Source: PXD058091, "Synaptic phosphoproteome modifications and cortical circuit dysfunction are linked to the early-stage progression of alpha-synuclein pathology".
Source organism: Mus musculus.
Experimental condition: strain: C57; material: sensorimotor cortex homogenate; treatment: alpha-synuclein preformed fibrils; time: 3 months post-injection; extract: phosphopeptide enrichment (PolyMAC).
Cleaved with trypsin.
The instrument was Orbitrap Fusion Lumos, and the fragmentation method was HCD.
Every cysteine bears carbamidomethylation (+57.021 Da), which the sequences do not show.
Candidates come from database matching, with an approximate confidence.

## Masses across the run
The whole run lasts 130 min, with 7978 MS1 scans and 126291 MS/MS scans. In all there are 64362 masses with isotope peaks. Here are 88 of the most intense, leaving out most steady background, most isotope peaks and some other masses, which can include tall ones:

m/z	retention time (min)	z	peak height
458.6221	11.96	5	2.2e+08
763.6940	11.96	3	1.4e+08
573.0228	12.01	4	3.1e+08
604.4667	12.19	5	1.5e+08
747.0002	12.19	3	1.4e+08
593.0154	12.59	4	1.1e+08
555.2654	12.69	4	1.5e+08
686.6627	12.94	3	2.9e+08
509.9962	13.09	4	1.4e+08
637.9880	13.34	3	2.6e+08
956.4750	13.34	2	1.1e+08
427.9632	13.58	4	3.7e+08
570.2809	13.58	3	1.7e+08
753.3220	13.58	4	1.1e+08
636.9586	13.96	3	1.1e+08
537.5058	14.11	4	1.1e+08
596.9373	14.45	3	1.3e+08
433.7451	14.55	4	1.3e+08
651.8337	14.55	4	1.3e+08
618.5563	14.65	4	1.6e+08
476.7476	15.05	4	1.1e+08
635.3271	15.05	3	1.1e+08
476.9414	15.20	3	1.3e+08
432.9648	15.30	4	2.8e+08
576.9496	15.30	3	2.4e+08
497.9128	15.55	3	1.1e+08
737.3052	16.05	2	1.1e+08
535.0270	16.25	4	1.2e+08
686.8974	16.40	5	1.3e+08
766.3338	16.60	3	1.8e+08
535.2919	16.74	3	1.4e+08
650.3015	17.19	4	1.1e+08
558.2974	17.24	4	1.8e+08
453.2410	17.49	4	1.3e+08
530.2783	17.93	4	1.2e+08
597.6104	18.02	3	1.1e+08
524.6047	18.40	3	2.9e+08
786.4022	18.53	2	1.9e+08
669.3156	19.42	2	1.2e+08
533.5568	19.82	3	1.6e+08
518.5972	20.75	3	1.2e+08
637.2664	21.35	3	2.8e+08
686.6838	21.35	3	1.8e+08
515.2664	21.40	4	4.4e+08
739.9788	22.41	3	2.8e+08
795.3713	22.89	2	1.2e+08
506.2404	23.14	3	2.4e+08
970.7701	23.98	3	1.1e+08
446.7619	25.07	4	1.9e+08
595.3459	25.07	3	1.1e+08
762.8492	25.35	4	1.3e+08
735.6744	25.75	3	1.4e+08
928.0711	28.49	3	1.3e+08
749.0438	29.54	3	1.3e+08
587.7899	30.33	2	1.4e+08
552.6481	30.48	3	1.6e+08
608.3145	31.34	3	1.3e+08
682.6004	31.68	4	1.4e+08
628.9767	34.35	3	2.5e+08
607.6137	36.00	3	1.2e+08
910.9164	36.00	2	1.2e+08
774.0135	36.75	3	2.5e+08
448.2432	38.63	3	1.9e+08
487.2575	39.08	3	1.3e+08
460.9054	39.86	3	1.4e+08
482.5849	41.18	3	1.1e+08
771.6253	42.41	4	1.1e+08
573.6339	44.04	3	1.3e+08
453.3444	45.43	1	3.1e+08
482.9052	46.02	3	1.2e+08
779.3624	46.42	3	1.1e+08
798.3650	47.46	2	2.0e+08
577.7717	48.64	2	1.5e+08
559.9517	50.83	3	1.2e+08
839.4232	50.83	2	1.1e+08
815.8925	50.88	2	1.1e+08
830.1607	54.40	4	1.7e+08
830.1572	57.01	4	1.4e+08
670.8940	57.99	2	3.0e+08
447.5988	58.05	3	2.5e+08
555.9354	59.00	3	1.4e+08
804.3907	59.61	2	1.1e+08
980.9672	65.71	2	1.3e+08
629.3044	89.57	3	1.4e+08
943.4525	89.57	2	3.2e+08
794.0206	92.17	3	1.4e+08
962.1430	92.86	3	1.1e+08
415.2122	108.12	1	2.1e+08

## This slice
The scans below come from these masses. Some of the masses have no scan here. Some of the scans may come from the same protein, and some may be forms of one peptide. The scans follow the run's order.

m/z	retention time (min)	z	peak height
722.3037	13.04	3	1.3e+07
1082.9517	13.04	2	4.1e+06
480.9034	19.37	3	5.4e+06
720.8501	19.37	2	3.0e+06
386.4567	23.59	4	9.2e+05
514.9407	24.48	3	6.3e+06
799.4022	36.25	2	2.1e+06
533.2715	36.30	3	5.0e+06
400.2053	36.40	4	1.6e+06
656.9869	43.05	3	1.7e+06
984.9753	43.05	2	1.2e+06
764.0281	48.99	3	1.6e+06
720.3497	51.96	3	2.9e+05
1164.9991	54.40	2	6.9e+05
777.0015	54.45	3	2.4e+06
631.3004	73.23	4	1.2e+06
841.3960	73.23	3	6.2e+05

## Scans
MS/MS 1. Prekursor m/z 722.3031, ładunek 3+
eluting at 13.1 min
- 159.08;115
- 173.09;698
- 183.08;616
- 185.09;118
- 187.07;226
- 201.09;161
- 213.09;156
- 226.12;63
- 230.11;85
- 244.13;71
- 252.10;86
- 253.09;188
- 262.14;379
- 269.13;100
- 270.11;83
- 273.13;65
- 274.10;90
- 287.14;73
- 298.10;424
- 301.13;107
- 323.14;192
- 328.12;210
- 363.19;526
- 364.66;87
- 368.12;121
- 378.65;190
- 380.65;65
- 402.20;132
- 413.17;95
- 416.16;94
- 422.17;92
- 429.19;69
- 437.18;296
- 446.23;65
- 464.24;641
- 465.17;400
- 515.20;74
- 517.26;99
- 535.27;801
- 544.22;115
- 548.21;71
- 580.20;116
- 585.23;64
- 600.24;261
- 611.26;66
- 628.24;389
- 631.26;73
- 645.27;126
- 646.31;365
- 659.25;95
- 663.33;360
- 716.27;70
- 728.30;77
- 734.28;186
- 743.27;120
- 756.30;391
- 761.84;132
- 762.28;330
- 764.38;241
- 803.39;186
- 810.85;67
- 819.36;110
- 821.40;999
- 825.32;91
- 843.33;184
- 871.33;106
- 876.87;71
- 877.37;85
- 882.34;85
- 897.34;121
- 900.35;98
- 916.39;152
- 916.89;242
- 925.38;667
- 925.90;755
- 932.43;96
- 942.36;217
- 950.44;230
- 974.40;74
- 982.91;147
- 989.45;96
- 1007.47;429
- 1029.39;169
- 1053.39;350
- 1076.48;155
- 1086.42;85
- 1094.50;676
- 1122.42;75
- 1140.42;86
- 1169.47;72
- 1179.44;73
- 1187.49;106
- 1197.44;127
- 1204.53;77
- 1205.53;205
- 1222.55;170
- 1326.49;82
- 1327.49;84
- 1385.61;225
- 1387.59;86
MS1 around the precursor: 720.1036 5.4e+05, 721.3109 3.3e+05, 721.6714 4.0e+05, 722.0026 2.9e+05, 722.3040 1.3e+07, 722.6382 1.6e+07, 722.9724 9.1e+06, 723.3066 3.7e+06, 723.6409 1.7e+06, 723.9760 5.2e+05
Proposed peptide: EADPDDHYQSGEGTQATTDK
Reliability: very strong
Alternatives: none in contention
Assigned peaks: y2 262.14, y3 363.19, y4 464.24, y5 535.27, y6 663.33, y7 764.38, y8 821.40, y9 950.44, y10 1007.47, y11 1094.50, y12 1222.55, y13 1385.61, y14++ 761.84, y15++ 819.36, y16++ 876.87, y18++ 982.91, b2 201.09, b4 413.17, y2-H2O 244.13, y4-H2O 446.23, y5-H2O 517.26, y6-NH3 646.31, y8-H2O 803.39, y8-H2O++ 402.20, y9-H2O 932.43, y10-H2O 989.45, y11-H2O 1076.48, y12-H2O 1204.53, y12-NH3 1205.53, y15-NH3++ 810.85, y17-H2O++ 916.39, y17-NH3++ 916.89, y18-NH3++ 974.40, b2-H2O 183.08, b3-H2O 298.10, b7-H2O 762.28, b9-H2O 1053.39, b10-H2O 1140.42, b11-H2O 1197.44, b12-H2O 1326.49, b14-NH3++ 743.27, a2 173.09, internal-GT 159.08, internal-DP-CO 185.09, internal-AD 187.07, internal-DP 213.09, internal-TQ 230.11, internal-DH 253.09, internal-GTQ-H2O 269.13, internal-HY-CO 273.13, internal-SGE 274.10, internal-GTQ 287.14, internal-HY 301.13, internal-DPD 328.12, internal-DDH 368.12, internal-DHY 416.16, internal-HYQ 429.19, internal-PDDH 465.17, internal-DHYQ 544.22, internal-PDDHY 628.24, internal-PDDHYQ 756.30, y16++ 13C 877.37, b12-H2O 13C 1327.49

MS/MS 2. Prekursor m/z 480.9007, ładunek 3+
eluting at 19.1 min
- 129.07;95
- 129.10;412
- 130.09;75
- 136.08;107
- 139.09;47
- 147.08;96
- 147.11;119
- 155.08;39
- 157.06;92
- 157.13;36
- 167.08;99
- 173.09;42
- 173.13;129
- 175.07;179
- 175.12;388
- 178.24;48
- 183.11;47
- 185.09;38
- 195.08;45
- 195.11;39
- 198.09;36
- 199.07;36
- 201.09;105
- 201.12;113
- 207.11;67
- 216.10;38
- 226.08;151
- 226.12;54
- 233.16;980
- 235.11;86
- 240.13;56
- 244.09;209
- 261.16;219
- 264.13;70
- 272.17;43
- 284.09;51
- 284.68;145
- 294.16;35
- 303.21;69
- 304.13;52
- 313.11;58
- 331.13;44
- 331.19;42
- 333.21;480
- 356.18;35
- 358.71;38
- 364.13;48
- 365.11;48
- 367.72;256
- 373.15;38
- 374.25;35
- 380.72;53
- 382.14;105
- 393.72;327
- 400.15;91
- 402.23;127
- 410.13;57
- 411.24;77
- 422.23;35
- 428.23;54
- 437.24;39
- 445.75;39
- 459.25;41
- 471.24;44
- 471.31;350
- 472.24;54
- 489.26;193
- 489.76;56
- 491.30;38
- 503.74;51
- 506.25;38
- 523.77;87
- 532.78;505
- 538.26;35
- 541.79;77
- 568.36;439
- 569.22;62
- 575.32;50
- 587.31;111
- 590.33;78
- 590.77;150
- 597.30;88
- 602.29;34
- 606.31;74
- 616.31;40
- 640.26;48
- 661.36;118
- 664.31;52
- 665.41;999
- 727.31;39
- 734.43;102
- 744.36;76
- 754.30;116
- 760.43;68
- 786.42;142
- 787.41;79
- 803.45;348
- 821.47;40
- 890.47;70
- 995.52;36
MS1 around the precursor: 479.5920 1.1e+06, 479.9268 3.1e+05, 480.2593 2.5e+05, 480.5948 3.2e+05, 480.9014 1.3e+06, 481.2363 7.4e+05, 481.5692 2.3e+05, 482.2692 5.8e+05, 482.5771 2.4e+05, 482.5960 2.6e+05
Proposed peptide: LFSSSSS[Phospho]PPPAKR
Reliability: very strong
Alternatives: none in contention
Assigned peaks: y1 175.12, y2 303.21, y3 374.25, y4 471.31, y5 568.36, y5++ 284.68, y6 665.41, y6++ 333.21, y9++ 503.74, y11++ 590.77, y12++ 664.31, b2 261.16, y7-H3PO4 734.43, y7-H3PO4++ 367.72, y8-H3PO4 821.47, y8-H3PO4++ 411.24, y10-H3PO4 995.52, y11-H3PO4++ 541.79, a2 233.16, internal-SS-CO 147.08, internal-SS-H2O 157.06, internal-SS 175.07, internal-PP 195.11, internal-FS-CO 207.11, internal-FS 235.11, internal-PPPAK 491.30

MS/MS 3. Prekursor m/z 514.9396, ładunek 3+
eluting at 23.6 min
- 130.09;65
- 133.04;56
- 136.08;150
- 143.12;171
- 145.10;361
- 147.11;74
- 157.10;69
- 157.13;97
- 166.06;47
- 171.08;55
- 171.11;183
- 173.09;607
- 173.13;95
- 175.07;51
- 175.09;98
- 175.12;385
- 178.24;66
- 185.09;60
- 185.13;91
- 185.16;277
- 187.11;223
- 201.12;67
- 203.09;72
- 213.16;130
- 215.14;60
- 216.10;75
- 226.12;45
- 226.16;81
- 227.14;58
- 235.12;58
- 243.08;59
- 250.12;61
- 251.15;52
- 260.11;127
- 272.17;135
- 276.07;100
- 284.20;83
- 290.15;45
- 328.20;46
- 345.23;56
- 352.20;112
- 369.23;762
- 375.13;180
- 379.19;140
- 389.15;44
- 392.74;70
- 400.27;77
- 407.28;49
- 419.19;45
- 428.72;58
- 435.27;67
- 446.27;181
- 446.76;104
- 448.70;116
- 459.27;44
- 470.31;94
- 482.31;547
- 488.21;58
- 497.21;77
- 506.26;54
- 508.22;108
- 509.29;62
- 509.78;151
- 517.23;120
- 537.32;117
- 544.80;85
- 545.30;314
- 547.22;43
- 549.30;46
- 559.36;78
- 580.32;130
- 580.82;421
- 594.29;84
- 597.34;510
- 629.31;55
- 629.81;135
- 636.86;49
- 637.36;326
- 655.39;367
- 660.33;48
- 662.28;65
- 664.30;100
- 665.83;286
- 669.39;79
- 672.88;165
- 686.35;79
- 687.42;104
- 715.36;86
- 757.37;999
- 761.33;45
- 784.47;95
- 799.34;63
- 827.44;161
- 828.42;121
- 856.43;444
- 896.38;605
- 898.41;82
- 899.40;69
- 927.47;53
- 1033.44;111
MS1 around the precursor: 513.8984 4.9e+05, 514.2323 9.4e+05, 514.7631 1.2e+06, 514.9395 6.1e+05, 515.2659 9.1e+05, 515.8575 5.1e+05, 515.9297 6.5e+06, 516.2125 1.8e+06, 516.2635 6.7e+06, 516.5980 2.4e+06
Proposed peptide: LVALIHPHQDEDR
Reliability: weak
Alternatives: IVALIHPHQDEDR - weak
Assigned peaks, assuming the first: y1 175.12, y2 290.15, y3 419.19, y5 662.28, y6 799.34, y7 896.38, y7++ 448.70, y8 1033.44, y8++ 517.23, y11++ 665.83, y12++ 715.36, b2 213.16, b3 284.20, y8-H2O++ 508.22, a2 185.16
Probably mixed in: TAVCDIPPR (2+, m/z 514.76): b2 173.09, y3 369.23, y4 482.31, b5 547.22, y5 597.34, y6 757.37, y7 856.43

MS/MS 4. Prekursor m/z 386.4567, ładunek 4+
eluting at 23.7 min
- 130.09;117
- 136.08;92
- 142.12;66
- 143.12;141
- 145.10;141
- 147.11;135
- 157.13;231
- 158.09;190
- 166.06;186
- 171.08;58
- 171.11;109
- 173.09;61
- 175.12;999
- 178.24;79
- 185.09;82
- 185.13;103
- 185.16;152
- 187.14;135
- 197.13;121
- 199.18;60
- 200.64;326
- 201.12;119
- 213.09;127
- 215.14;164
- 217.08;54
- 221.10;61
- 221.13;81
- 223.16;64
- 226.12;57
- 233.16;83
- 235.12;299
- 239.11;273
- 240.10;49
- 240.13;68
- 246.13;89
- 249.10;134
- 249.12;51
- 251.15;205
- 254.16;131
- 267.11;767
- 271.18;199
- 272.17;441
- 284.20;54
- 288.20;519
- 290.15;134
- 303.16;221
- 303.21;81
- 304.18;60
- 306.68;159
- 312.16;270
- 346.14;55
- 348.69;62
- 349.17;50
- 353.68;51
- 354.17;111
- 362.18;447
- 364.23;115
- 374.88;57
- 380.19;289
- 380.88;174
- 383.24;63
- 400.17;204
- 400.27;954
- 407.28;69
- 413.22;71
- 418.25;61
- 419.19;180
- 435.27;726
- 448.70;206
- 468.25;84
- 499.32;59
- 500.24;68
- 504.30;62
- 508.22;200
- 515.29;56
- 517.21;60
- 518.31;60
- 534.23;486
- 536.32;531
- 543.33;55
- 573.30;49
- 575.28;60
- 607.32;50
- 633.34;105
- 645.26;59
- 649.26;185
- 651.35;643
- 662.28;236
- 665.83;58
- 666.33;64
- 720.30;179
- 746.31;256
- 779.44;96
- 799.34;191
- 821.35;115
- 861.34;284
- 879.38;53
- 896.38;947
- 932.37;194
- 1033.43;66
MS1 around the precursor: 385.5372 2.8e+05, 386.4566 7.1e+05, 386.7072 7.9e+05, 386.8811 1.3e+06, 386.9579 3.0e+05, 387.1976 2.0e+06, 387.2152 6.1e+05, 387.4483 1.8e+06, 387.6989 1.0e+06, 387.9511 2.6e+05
Proposed peptide: LVALIHPHQDEDR
Reliability: weak
Alternatives: IVALIHPHQDEDR - weak
Assigned peaks, assuming the first: y1 175.12, y2 290.15, y3 419.19, y5 662.28, y6 799.34, y6++ 400.17, y7 896.38, y7++ 448.70, y8 1033.43, y11++ 665.83, b3 284.20, y1-NH3 158.09, y5-NH3 645.26, y8-H2O++ 508.22, a2 185.16, internal-LIH 364.23, internal-ALIH 435.27, y11++ 13C 666.33

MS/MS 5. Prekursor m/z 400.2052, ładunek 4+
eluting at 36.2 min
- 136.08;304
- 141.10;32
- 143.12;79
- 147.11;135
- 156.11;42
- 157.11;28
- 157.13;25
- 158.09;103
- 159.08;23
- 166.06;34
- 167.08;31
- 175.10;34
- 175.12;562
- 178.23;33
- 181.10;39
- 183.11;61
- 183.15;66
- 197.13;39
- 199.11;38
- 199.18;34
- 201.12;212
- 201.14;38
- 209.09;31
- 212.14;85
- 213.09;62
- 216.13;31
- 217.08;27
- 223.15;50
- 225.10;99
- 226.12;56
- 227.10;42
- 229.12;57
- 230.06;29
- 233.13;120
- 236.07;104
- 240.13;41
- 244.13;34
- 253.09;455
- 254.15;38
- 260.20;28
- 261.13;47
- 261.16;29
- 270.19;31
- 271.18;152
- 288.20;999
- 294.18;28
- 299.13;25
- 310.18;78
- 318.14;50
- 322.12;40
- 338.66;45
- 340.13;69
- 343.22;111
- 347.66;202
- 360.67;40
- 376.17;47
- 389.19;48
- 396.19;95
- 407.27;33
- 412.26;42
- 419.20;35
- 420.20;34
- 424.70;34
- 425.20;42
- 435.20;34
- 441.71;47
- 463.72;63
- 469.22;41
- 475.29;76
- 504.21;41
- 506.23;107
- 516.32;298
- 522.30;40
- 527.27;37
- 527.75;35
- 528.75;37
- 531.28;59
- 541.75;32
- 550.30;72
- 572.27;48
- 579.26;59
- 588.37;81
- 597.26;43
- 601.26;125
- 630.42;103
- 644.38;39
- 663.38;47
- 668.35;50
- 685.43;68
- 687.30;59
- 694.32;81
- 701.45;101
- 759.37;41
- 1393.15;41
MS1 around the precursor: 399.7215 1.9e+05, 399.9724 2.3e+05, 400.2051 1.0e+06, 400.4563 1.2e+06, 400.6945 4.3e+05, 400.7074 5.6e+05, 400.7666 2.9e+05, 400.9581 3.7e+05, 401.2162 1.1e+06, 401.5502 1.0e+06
Proposed peptide: DHSKEPPYGADILR
Reliability: very strong
Alternatives: none in contention
Assigned peaks: y1 175.12, y2 288.20, y4 516.32, y5++ 294.18, y6 644.38, b2 253.09, b3 340.13, b5 597.26, b5++ 299.13, b6 694.32, b6++ 347.66, b7++ 396.19, b9++ 506.23, b10++ 541.75, y1-H2O 157.11, y1-NH3 158.09, y2-H2O 270.19, y2-NH3 271.18, b3-H2O 322.12, b5-H2O 579.26, b6-H2O++ 338.66, a2 225.10, internal-EP-CO 199.11, internal-DI-CO 201.12, internal-EP-H2O 209.09, internal-SK 216.13, internal-EP 227.10, internal-DI 229.12, internal-PY-CO 233.13, internal-PY 261.13, internal-PYG 318.14, internal-PYGAD 504.21, internal-PPYGAD 601.26, Y immonium 136.08

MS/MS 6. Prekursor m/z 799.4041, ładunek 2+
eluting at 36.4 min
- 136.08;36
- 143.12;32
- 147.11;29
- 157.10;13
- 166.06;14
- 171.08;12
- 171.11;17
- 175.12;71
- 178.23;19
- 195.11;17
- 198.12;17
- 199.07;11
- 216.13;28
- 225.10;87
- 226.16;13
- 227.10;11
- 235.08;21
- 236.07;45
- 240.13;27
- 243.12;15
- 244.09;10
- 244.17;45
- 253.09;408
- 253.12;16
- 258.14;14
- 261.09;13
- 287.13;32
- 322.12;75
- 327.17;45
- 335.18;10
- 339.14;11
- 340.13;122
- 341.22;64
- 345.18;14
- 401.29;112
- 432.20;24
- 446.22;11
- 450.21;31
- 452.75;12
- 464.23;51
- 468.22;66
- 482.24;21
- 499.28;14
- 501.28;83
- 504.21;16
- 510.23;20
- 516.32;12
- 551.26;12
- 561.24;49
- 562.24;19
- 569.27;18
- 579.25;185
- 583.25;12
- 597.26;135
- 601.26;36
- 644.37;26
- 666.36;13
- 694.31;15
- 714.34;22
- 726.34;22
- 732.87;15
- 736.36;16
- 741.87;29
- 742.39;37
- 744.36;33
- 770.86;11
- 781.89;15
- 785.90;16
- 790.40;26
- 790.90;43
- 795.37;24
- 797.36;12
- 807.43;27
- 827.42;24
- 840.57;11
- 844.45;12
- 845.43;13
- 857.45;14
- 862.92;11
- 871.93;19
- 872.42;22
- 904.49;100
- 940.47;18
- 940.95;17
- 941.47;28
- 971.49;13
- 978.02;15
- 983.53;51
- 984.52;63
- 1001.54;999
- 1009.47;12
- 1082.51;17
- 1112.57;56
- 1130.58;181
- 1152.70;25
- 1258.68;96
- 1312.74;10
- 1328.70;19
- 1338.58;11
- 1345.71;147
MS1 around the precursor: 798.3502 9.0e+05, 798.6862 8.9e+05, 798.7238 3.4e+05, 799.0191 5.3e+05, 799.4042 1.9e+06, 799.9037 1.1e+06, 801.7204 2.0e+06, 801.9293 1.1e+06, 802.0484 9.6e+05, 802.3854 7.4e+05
The same neutral mass as scan 5, at another charge and at about the same time. Recurring here: that scan's b2, b3, b5, b6, y1, y4 and y6.
Proposed peptide: DHSKEPPYGADILR
Reliability: very strong
Alternatives: none in contention
Assigned peaks: y1 175.12, y3 401.29, y4 516.32, y6 644.37, y7 807.43, y8 904.49, y8++ 452.75, y9 1001.54, y9++ 501.28, y10 1130.58, y11 1258.68, y12 1345.71, b2 253.09, b3 340.13, b4 468.22, b5 597.26, b6 694.31, y4-NH3 499.28, y9-H2O 983.53, y9-NH3 984.52, y10-H2O 1112.57, y12-NH3 1328.70, y13-H2O++ 732.87, b2-H2O 235.08, b3-H2O 322.12, b4-H2O 450.21, b5-H2O 579.25, a2 225.10, a5 569.27, prec-H2O++ 790.40, prec-NH3++ 790.90, internal-PP 195.11, internal-SK-H2O 198.12, internal-SK 216.13, internal-EP 227.10, internal-KE-H2O 240.13, internal-GAD 244.09, internal-KE 258.14, internal-SKE-H2O 327.17, internal-SKE 345.18, internal-HSKE 482.24, internal-PPYGAD 601.26, Y immonium 136.08

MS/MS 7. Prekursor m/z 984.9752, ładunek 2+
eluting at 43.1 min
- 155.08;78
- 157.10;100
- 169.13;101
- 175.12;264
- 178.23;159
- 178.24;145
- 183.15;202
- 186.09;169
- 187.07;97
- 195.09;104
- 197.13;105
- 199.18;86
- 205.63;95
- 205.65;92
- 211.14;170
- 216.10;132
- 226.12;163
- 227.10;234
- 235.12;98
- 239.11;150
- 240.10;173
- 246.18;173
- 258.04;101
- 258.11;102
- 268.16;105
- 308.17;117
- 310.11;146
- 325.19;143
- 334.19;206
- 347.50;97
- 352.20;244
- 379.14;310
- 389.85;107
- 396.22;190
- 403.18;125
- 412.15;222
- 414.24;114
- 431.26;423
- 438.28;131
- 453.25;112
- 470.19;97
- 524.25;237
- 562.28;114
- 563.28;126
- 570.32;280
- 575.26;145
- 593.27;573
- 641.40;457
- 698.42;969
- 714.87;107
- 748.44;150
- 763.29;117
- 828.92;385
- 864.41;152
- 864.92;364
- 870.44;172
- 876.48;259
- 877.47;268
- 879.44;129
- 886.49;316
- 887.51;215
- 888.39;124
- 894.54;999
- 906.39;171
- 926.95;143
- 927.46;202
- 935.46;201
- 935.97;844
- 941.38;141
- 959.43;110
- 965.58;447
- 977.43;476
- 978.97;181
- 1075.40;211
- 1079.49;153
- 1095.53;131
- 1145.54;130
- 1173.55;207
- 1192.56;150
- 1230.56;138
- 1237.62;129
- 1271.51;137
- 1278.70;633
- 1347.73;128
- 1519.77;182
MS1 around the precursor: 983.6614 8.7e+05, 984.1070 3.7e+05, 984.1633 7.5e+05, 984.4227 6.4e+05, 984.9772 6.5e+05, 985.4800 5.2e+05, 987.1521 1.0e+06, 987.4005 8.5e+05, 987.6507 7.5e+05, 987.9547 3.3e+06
Proposed peptide: LTHGDS[Phospho]PSEAPVGPLGQVK
Reliability: very strong
Alternatives: none in contention
Assigned peaks: y2 246.18, y4 431.26, y6 641.40, y7 698.42, y9 894.54, y10 965.58, y13 1278.70, b3 352.20, b5 524.25, b10 1075.40, y4-NH3 414.24, y14-H3PO4 1347.73, y16-H3PO4 1519.77, y17-H3PO4++ 828.92, y18-H3PO4++ 879.44, b2-H2O 197.13, b3-H2O 334.19, b6-H3PO4 593.27, b9-H3PO4 906.39, b10-H3PO4 977.43, b12-H3PO4 1173.55, b13-H3PO4 1230.56, internal-GP 155.08, internal-VG 157.10, internal-PL-CO 183.15, internal-GQ 186.09, internal-HG 195.09, internal-PL 211.14, internal-TH 239.11, internal-APV 268.16, internal-HGD 310.11, internal-APVG 325.19, internal-PLGQ 396.22

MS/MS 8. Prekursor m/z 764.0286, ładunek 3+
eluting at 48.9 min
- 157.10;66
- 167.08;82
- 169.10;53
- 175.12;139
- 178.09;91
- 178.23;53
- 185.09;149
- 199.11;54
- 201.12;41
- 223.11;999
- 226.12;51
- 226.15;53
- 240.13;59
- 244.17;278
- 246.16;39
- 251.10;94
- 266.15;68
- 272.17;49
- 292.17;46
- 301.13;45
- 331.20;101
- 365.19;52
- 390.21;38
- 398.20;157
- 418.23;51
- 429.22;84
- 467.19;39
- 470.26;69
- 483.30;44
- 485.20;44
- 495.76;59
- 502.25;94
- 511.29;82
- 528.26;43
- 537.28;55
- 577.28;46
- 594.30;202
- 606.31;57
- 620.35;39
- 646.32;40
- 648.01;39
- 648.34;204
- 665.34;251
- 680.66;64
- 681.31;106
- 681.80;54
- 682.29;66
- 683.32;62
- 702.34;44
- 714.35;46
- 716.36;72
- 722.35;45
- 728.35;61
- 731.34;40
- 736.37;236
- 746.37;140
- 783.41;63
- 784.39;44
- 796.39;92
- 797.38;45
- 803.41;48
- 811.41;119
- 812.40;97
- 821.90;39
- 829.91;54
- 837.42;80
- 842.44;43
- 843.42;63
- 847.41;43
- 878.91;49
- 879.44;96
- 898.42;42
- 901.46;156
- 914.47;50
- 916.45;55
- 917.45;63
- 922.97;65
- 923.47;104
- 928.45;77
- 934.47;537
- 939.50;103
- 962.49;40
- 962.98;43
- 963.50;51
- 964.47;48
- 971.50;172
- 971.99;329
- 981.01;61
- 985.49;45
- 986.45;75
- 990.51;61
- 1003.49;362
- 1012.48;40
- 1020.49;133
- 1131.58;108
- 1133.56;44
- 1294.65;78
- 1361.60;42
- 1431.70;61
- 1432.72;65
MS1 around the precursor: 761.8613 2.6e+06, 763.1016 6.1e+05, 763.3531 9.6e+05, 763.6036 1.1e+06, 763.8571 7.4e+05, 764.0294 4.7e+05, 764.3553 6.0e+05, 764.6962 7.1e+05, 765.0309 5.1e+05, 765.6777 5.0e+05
Proposed peptide: SYPSVNIHYKS[Phospho]PTAAGFSQR
Reliability: very strong
Alternatives: none in contention
Assigned peaks: y1 175.12, y3 390.21, y4 537.28, y5 594.30, y6 665.34, y7 736.37, y8 837.42, y9 934.47, y15++ 878.91, y16++ 928.45, y18++ 1020.49, y18+++ 680.66, b2 251.10, b8 898.42, y5-NH3 577.28, y9-H2O 916.45, y9-NH3 917.45, y10-H3PO4 1003.49, y10-H3PO4++ 502.25, y11-H3PO4 1131.58, y12-H3PO4 1294.65, y13-H3PO4 1431.70, y13-H3PO4++ 716.36, y15-H3PO4++ 829.91, y16-H3PO4++ 879.44, y17-H3PO4++ 922.97, y18-H3PO4++ 971.50, a2 223.11, internal-PS-CO 157.10, internal-PS-H2O 167.08, internal-PS 185.09, internal-PT 199.11, internal-YK 292.17, internal-HY 301.13, internal-NIH 365.19, internal-PSVN 398.20, internal-HYK 429.22, internal-PSVNI 511.29, internal-NIHY 528.26, y17-H3PO4++ 13C 923.47, y18-H3PO4++ 13C 971.99

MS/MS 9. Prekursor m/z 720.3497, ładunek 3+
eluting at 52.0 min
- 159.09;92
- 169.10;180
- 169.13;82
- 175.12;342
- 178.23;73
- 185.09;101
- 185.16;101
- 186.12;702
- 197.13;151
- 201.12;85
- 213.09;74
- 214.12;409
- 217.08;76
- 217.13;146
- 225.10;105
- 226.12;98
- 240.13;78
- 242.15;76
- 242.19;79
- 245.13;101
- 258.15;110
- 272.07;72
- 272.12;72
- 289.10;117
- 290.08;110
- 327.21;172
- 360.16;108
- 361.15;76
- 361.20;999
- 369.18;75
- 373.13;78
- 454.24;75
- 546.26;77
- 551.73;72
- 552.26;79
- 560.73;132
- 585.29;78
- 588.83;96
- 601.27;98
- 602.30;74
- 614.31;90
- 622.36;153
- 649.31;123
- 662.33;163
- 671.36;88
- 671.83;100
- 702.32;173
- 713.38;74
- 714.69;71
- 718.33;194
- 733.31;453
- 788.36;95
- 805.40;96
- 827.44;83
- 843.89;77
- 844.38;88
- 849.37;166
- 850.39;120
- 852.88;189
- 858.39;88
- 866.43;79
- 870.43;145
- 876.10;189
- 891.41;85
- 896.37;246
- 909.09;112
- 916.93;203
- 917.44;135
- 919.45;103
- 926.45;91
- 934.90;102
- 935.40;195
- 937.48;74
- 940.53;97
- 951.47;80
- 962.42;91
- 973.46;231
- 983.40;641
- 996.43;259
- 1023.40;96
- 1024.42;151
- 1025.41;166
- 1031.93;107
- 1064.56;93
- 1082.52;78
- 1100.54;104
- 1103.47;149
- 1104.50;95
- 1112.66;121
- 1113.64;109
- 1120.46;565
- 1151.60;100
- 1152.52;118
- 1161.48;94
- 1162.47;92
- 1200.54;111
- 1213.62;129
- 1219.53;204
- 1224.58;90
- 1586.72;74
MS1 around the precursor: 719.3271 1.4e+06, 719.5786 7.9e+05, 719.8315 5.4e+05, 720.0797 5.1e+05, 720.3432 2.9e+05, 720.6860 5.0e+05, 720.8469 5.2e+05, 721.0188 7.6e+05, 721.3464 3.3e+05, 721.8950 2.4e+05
Proposed peptide: NVLKEENIVHSYPCDWR
Reliability: very strong
Alternatives: none in contention
Assigned peaks: y1 175.12, y2 361.20, y5 733.31, y6 896.37, y7 983.40, y8 1120.46, y8++ 560.73, y9 1219.53, y12++ 788.36, y13++ 852.88, y14++ 916.93, y15++ 973.46, y15+++ 649.31, b2 214.12, b3 327.21, b6 713.38, b8 940.53, b10++ 588.83, y8-H2O++ 551.73, y9-H2O++ 601.27, y13-NH3++ 844.38, b15-NH3++ 891.41, a2 186.12, prec-NH3+++ 714.69, internal-HS 225.10, internal-KE-H2O 240.13, internal-LK 242.19, internal-KE 258.15, W immonium 159.09
Probably mixed in: ECPSDECGAGVFMGSHFDR (3+, m/z 719.95): b2 290.08, y6 718.33, y7 849.37, y8 996.43, y10 1152.52

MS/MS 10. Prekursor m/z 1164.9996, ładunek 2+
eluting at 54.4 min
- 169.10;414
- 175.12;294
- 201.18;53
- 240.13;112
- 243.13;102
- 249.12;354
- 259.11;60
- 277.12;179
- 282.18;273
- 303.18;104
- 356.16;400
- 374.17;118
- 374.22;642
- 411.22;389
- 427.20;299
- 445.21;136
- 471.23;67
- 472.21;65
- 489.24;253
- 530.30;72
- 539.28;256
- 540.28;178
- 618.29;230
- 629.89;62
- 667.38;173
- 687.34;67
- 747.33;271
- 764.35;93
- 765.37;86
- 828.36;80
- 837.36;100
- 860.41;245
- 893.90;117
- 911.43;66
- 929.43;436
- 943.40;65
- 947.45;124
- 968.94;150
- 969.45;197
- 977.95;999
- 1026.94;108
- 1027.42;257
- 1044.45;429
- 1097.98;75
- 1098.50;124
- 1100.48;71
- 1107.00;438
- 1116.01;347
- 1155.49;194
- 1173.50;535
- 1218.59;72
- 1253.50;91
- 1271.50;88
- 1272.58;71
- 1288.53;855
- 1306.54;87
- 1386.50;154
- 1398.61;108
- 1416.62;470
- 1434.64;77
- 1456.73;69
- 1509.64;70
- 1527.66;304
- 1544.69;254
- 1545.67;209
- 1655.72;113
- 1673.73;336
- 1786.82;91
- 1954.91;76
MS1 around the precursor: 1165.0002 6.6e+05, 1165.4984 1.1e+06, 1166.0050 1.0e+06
Proposed peptide: EFPALEQKDEDS[Phospho]LEEDAQR
Reliability: very strong
Alternatives: none in contention
Assigned peaks: y1 175.12, y2 303.18, y3 374.22, y4 489.24, y5 618.29, y6 747.33, y7 860.41, y8 1027.42, y10 1271.50, y11 1386.50, y17++ 1026.94, y18++ 1100.48, b2 277.12, b3 374.17, b4 445.21, b6 687.34, y4-H2O 471.23, y4-NH3 472.21, y8-H3PO4 929.43, y9-H3PO4 1044.45, y10-H3PO4 1173.50, y11-H3PO4 1288.53, y12-H3PO4 1416.62, y13-H3PO4 1544.69, y14-H3PO4 1673.73, y14-H3PO4++ 837.36, y15-H3PO4 1786.82, y15-H3PO4++ 893.90, y17-H3PO4 1954.91, y17-H3PO4++ 977.95, b2-H2O 259.11, b3-H2O 356.16, b4-H2O 427.20, b5-H2O 540.28, a2 249.12, prec-H3PO4++ 1116.01, internal-PA 169.10, internal-LE 243.13, internal-PAL 282.18, internal-PALE 411.22, internal-PALEQ 539.28, internal-PALEQK 667.38

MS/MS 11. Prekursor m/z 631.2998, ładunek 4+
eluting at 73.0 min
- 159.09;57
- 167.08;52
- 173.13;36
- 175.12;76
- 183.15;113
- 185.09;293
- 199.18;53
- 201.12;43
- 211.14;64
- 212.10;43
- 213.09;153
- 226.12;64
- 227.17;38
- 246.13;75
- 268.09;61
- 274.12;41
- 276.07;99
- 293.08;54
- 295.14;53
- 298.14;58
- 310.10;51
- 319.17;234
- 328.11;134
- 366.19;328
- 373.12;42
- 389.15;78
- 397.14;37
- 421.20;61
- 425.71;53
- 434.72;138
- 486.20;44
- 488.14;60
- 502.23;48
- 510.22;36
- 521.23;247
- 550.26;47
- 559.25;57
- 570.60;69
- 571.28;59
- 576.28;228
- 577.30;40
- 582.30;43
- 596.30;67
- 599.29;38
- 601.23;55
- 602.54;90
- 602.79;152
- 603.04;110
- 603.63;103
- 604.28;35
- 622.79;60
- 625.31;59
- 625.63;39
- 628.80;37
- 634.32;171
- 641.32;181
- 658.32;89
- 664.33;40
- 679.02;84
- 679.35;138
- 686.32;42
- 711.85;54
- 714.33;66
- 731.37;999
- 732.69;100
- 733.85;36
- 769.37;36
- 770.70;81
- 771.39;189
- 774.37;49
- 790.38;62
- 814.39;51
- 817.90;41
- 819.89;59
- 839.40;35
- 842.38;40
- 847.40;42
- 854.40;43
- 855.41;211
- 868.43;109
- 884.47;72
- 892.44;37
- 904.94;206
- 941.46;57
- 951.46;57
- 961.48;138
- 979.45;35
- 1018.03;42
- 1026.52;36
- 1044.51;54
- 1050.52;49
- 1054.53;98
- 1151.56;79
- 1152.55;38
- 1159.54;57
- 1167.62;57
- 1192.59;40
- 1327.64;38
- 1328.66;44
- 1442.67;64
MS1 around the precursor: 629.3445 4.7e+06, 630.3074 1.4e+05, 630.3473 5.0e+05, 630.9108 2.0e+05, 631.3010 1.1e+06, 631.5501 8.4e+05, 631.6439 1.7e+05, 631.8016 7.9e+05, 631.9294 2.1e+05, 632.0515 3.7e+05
Proposed peptide: DPDCLLVATDRDPWHPLSDGSR
Reliability: very strong
Alternatives: none in contention
Assigned peaks: y1 175.12, y3 319.17, y5 521.23, y6 634.32, y7 731.37, y7++ 366.19, y8 868.43, y8++ 434.72, y10 1151.56, y10++ 576.28, y12++ 711.85, y13++ 769.37, y14++ 819.89, y15++ 855.41, y15+++ 570.60, y16++ 904.94, y16+++ 603.63, y17++ 961.48, y17+++ 641.32, y18++ 1018.03, y18+++ 679.02, y20+++ 770.70, y21++++ 602.54, b2 213.09, b3 328.11, b4 488.14, b5 601.23, b11++ 628.80, b12++ 686.32, y8-H2O++ 425.71, b3-H2O 310.10, a2 185.09, internal-LS-CO 173.13, internal-PL-CO 183.15, internal-LL-CO 199.18, internal-LS 201.12, internal-PL 211.14, internal-LL 227.17, internal-CL-CO 246.13, internal-CL 274.12, internal-DC 276.07, internal-PDC 373.12, internal-DCL 389.15, internal-PWH 421.20, internal-PDCL 486.20, internal-DCLL 502.23, internal-PDCLL 599.29, W immonium 159.09, y21++++ 13C 602.79, y21++++ 13C2 603.04, y18+++ 13C 679.35

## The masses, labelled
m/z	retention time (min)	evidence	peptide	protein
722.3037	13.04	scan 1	EADPDDHYQSGEGTQATTDK	Itpr1
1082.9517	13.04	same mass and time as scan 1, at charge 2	EADPDDHYQSGEGTQATTDK	Itpr1
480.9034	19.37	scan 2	LFSSSSS[Phospho]PPPAKR	Mapk8ip3
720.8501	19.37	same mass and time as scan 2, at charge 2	LFSSSSS[Phospho]PPPAKR	Mapk8ip3
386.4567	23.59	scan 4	LVALIHPHQDEDR (I or L uncertain)	Ppp6r2
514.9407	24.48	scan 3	LVALIHPHQDEDR (I or L uncertain)	Ppp6r2
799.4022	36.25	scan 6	DHSKEPPYGADILR	Iars2
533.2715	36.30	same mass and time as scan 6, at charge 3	DHSKEPPYGADILR	Iars2
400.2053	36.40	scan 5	DHSKEPPYGADILR	Iars2
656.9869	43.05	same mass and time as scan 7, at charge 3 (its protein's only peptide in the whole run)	LTHGDS[Phospho]PSEAPVGPLGQVK	Esyt1 (rests on one peptide)
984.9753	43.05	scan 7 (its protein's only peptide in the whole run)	LTHGDS[Phospho]PSEAPVGPLGQVK	Esyt1 (rests on one peptide)
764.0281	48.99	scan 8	SYPSVNIHYKS[Phospho]PTAAGFSQR	Mapk8ip3
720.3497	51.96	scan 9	NVLKEENIVHSYPCDWR	Iars2
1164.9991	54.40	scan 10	EFPALEQKDEDS[Phospho]LEEDAQR	Nacad
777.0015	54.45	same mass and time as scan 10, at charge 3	EFPALEQKDEDS[Phospho]LEEDAQR	Nacad
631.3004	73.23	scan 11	DPDCLLVATDRDPWHPLSDGSR	Pdxp
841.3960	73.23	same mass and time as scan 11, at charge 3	DPDCLLVATDRDPWHPLSDGSR	Pdxp

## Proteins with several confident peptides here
- Scans 2 and 8: 2 peptides of C-Jun-amino-terminal kinase-interacting protein 3 (Mapk8ip3, Q9ESN9). These scans cover residues 580-612 of its 1337 residues.
- Scans 5, 6 and 9: 2 peptides of Isoleucine--tRNA ligase, mitochondrial (Iars2, Q8BIJ6). These scans cover residues 452-468 and 684-697 of its 1012 residues.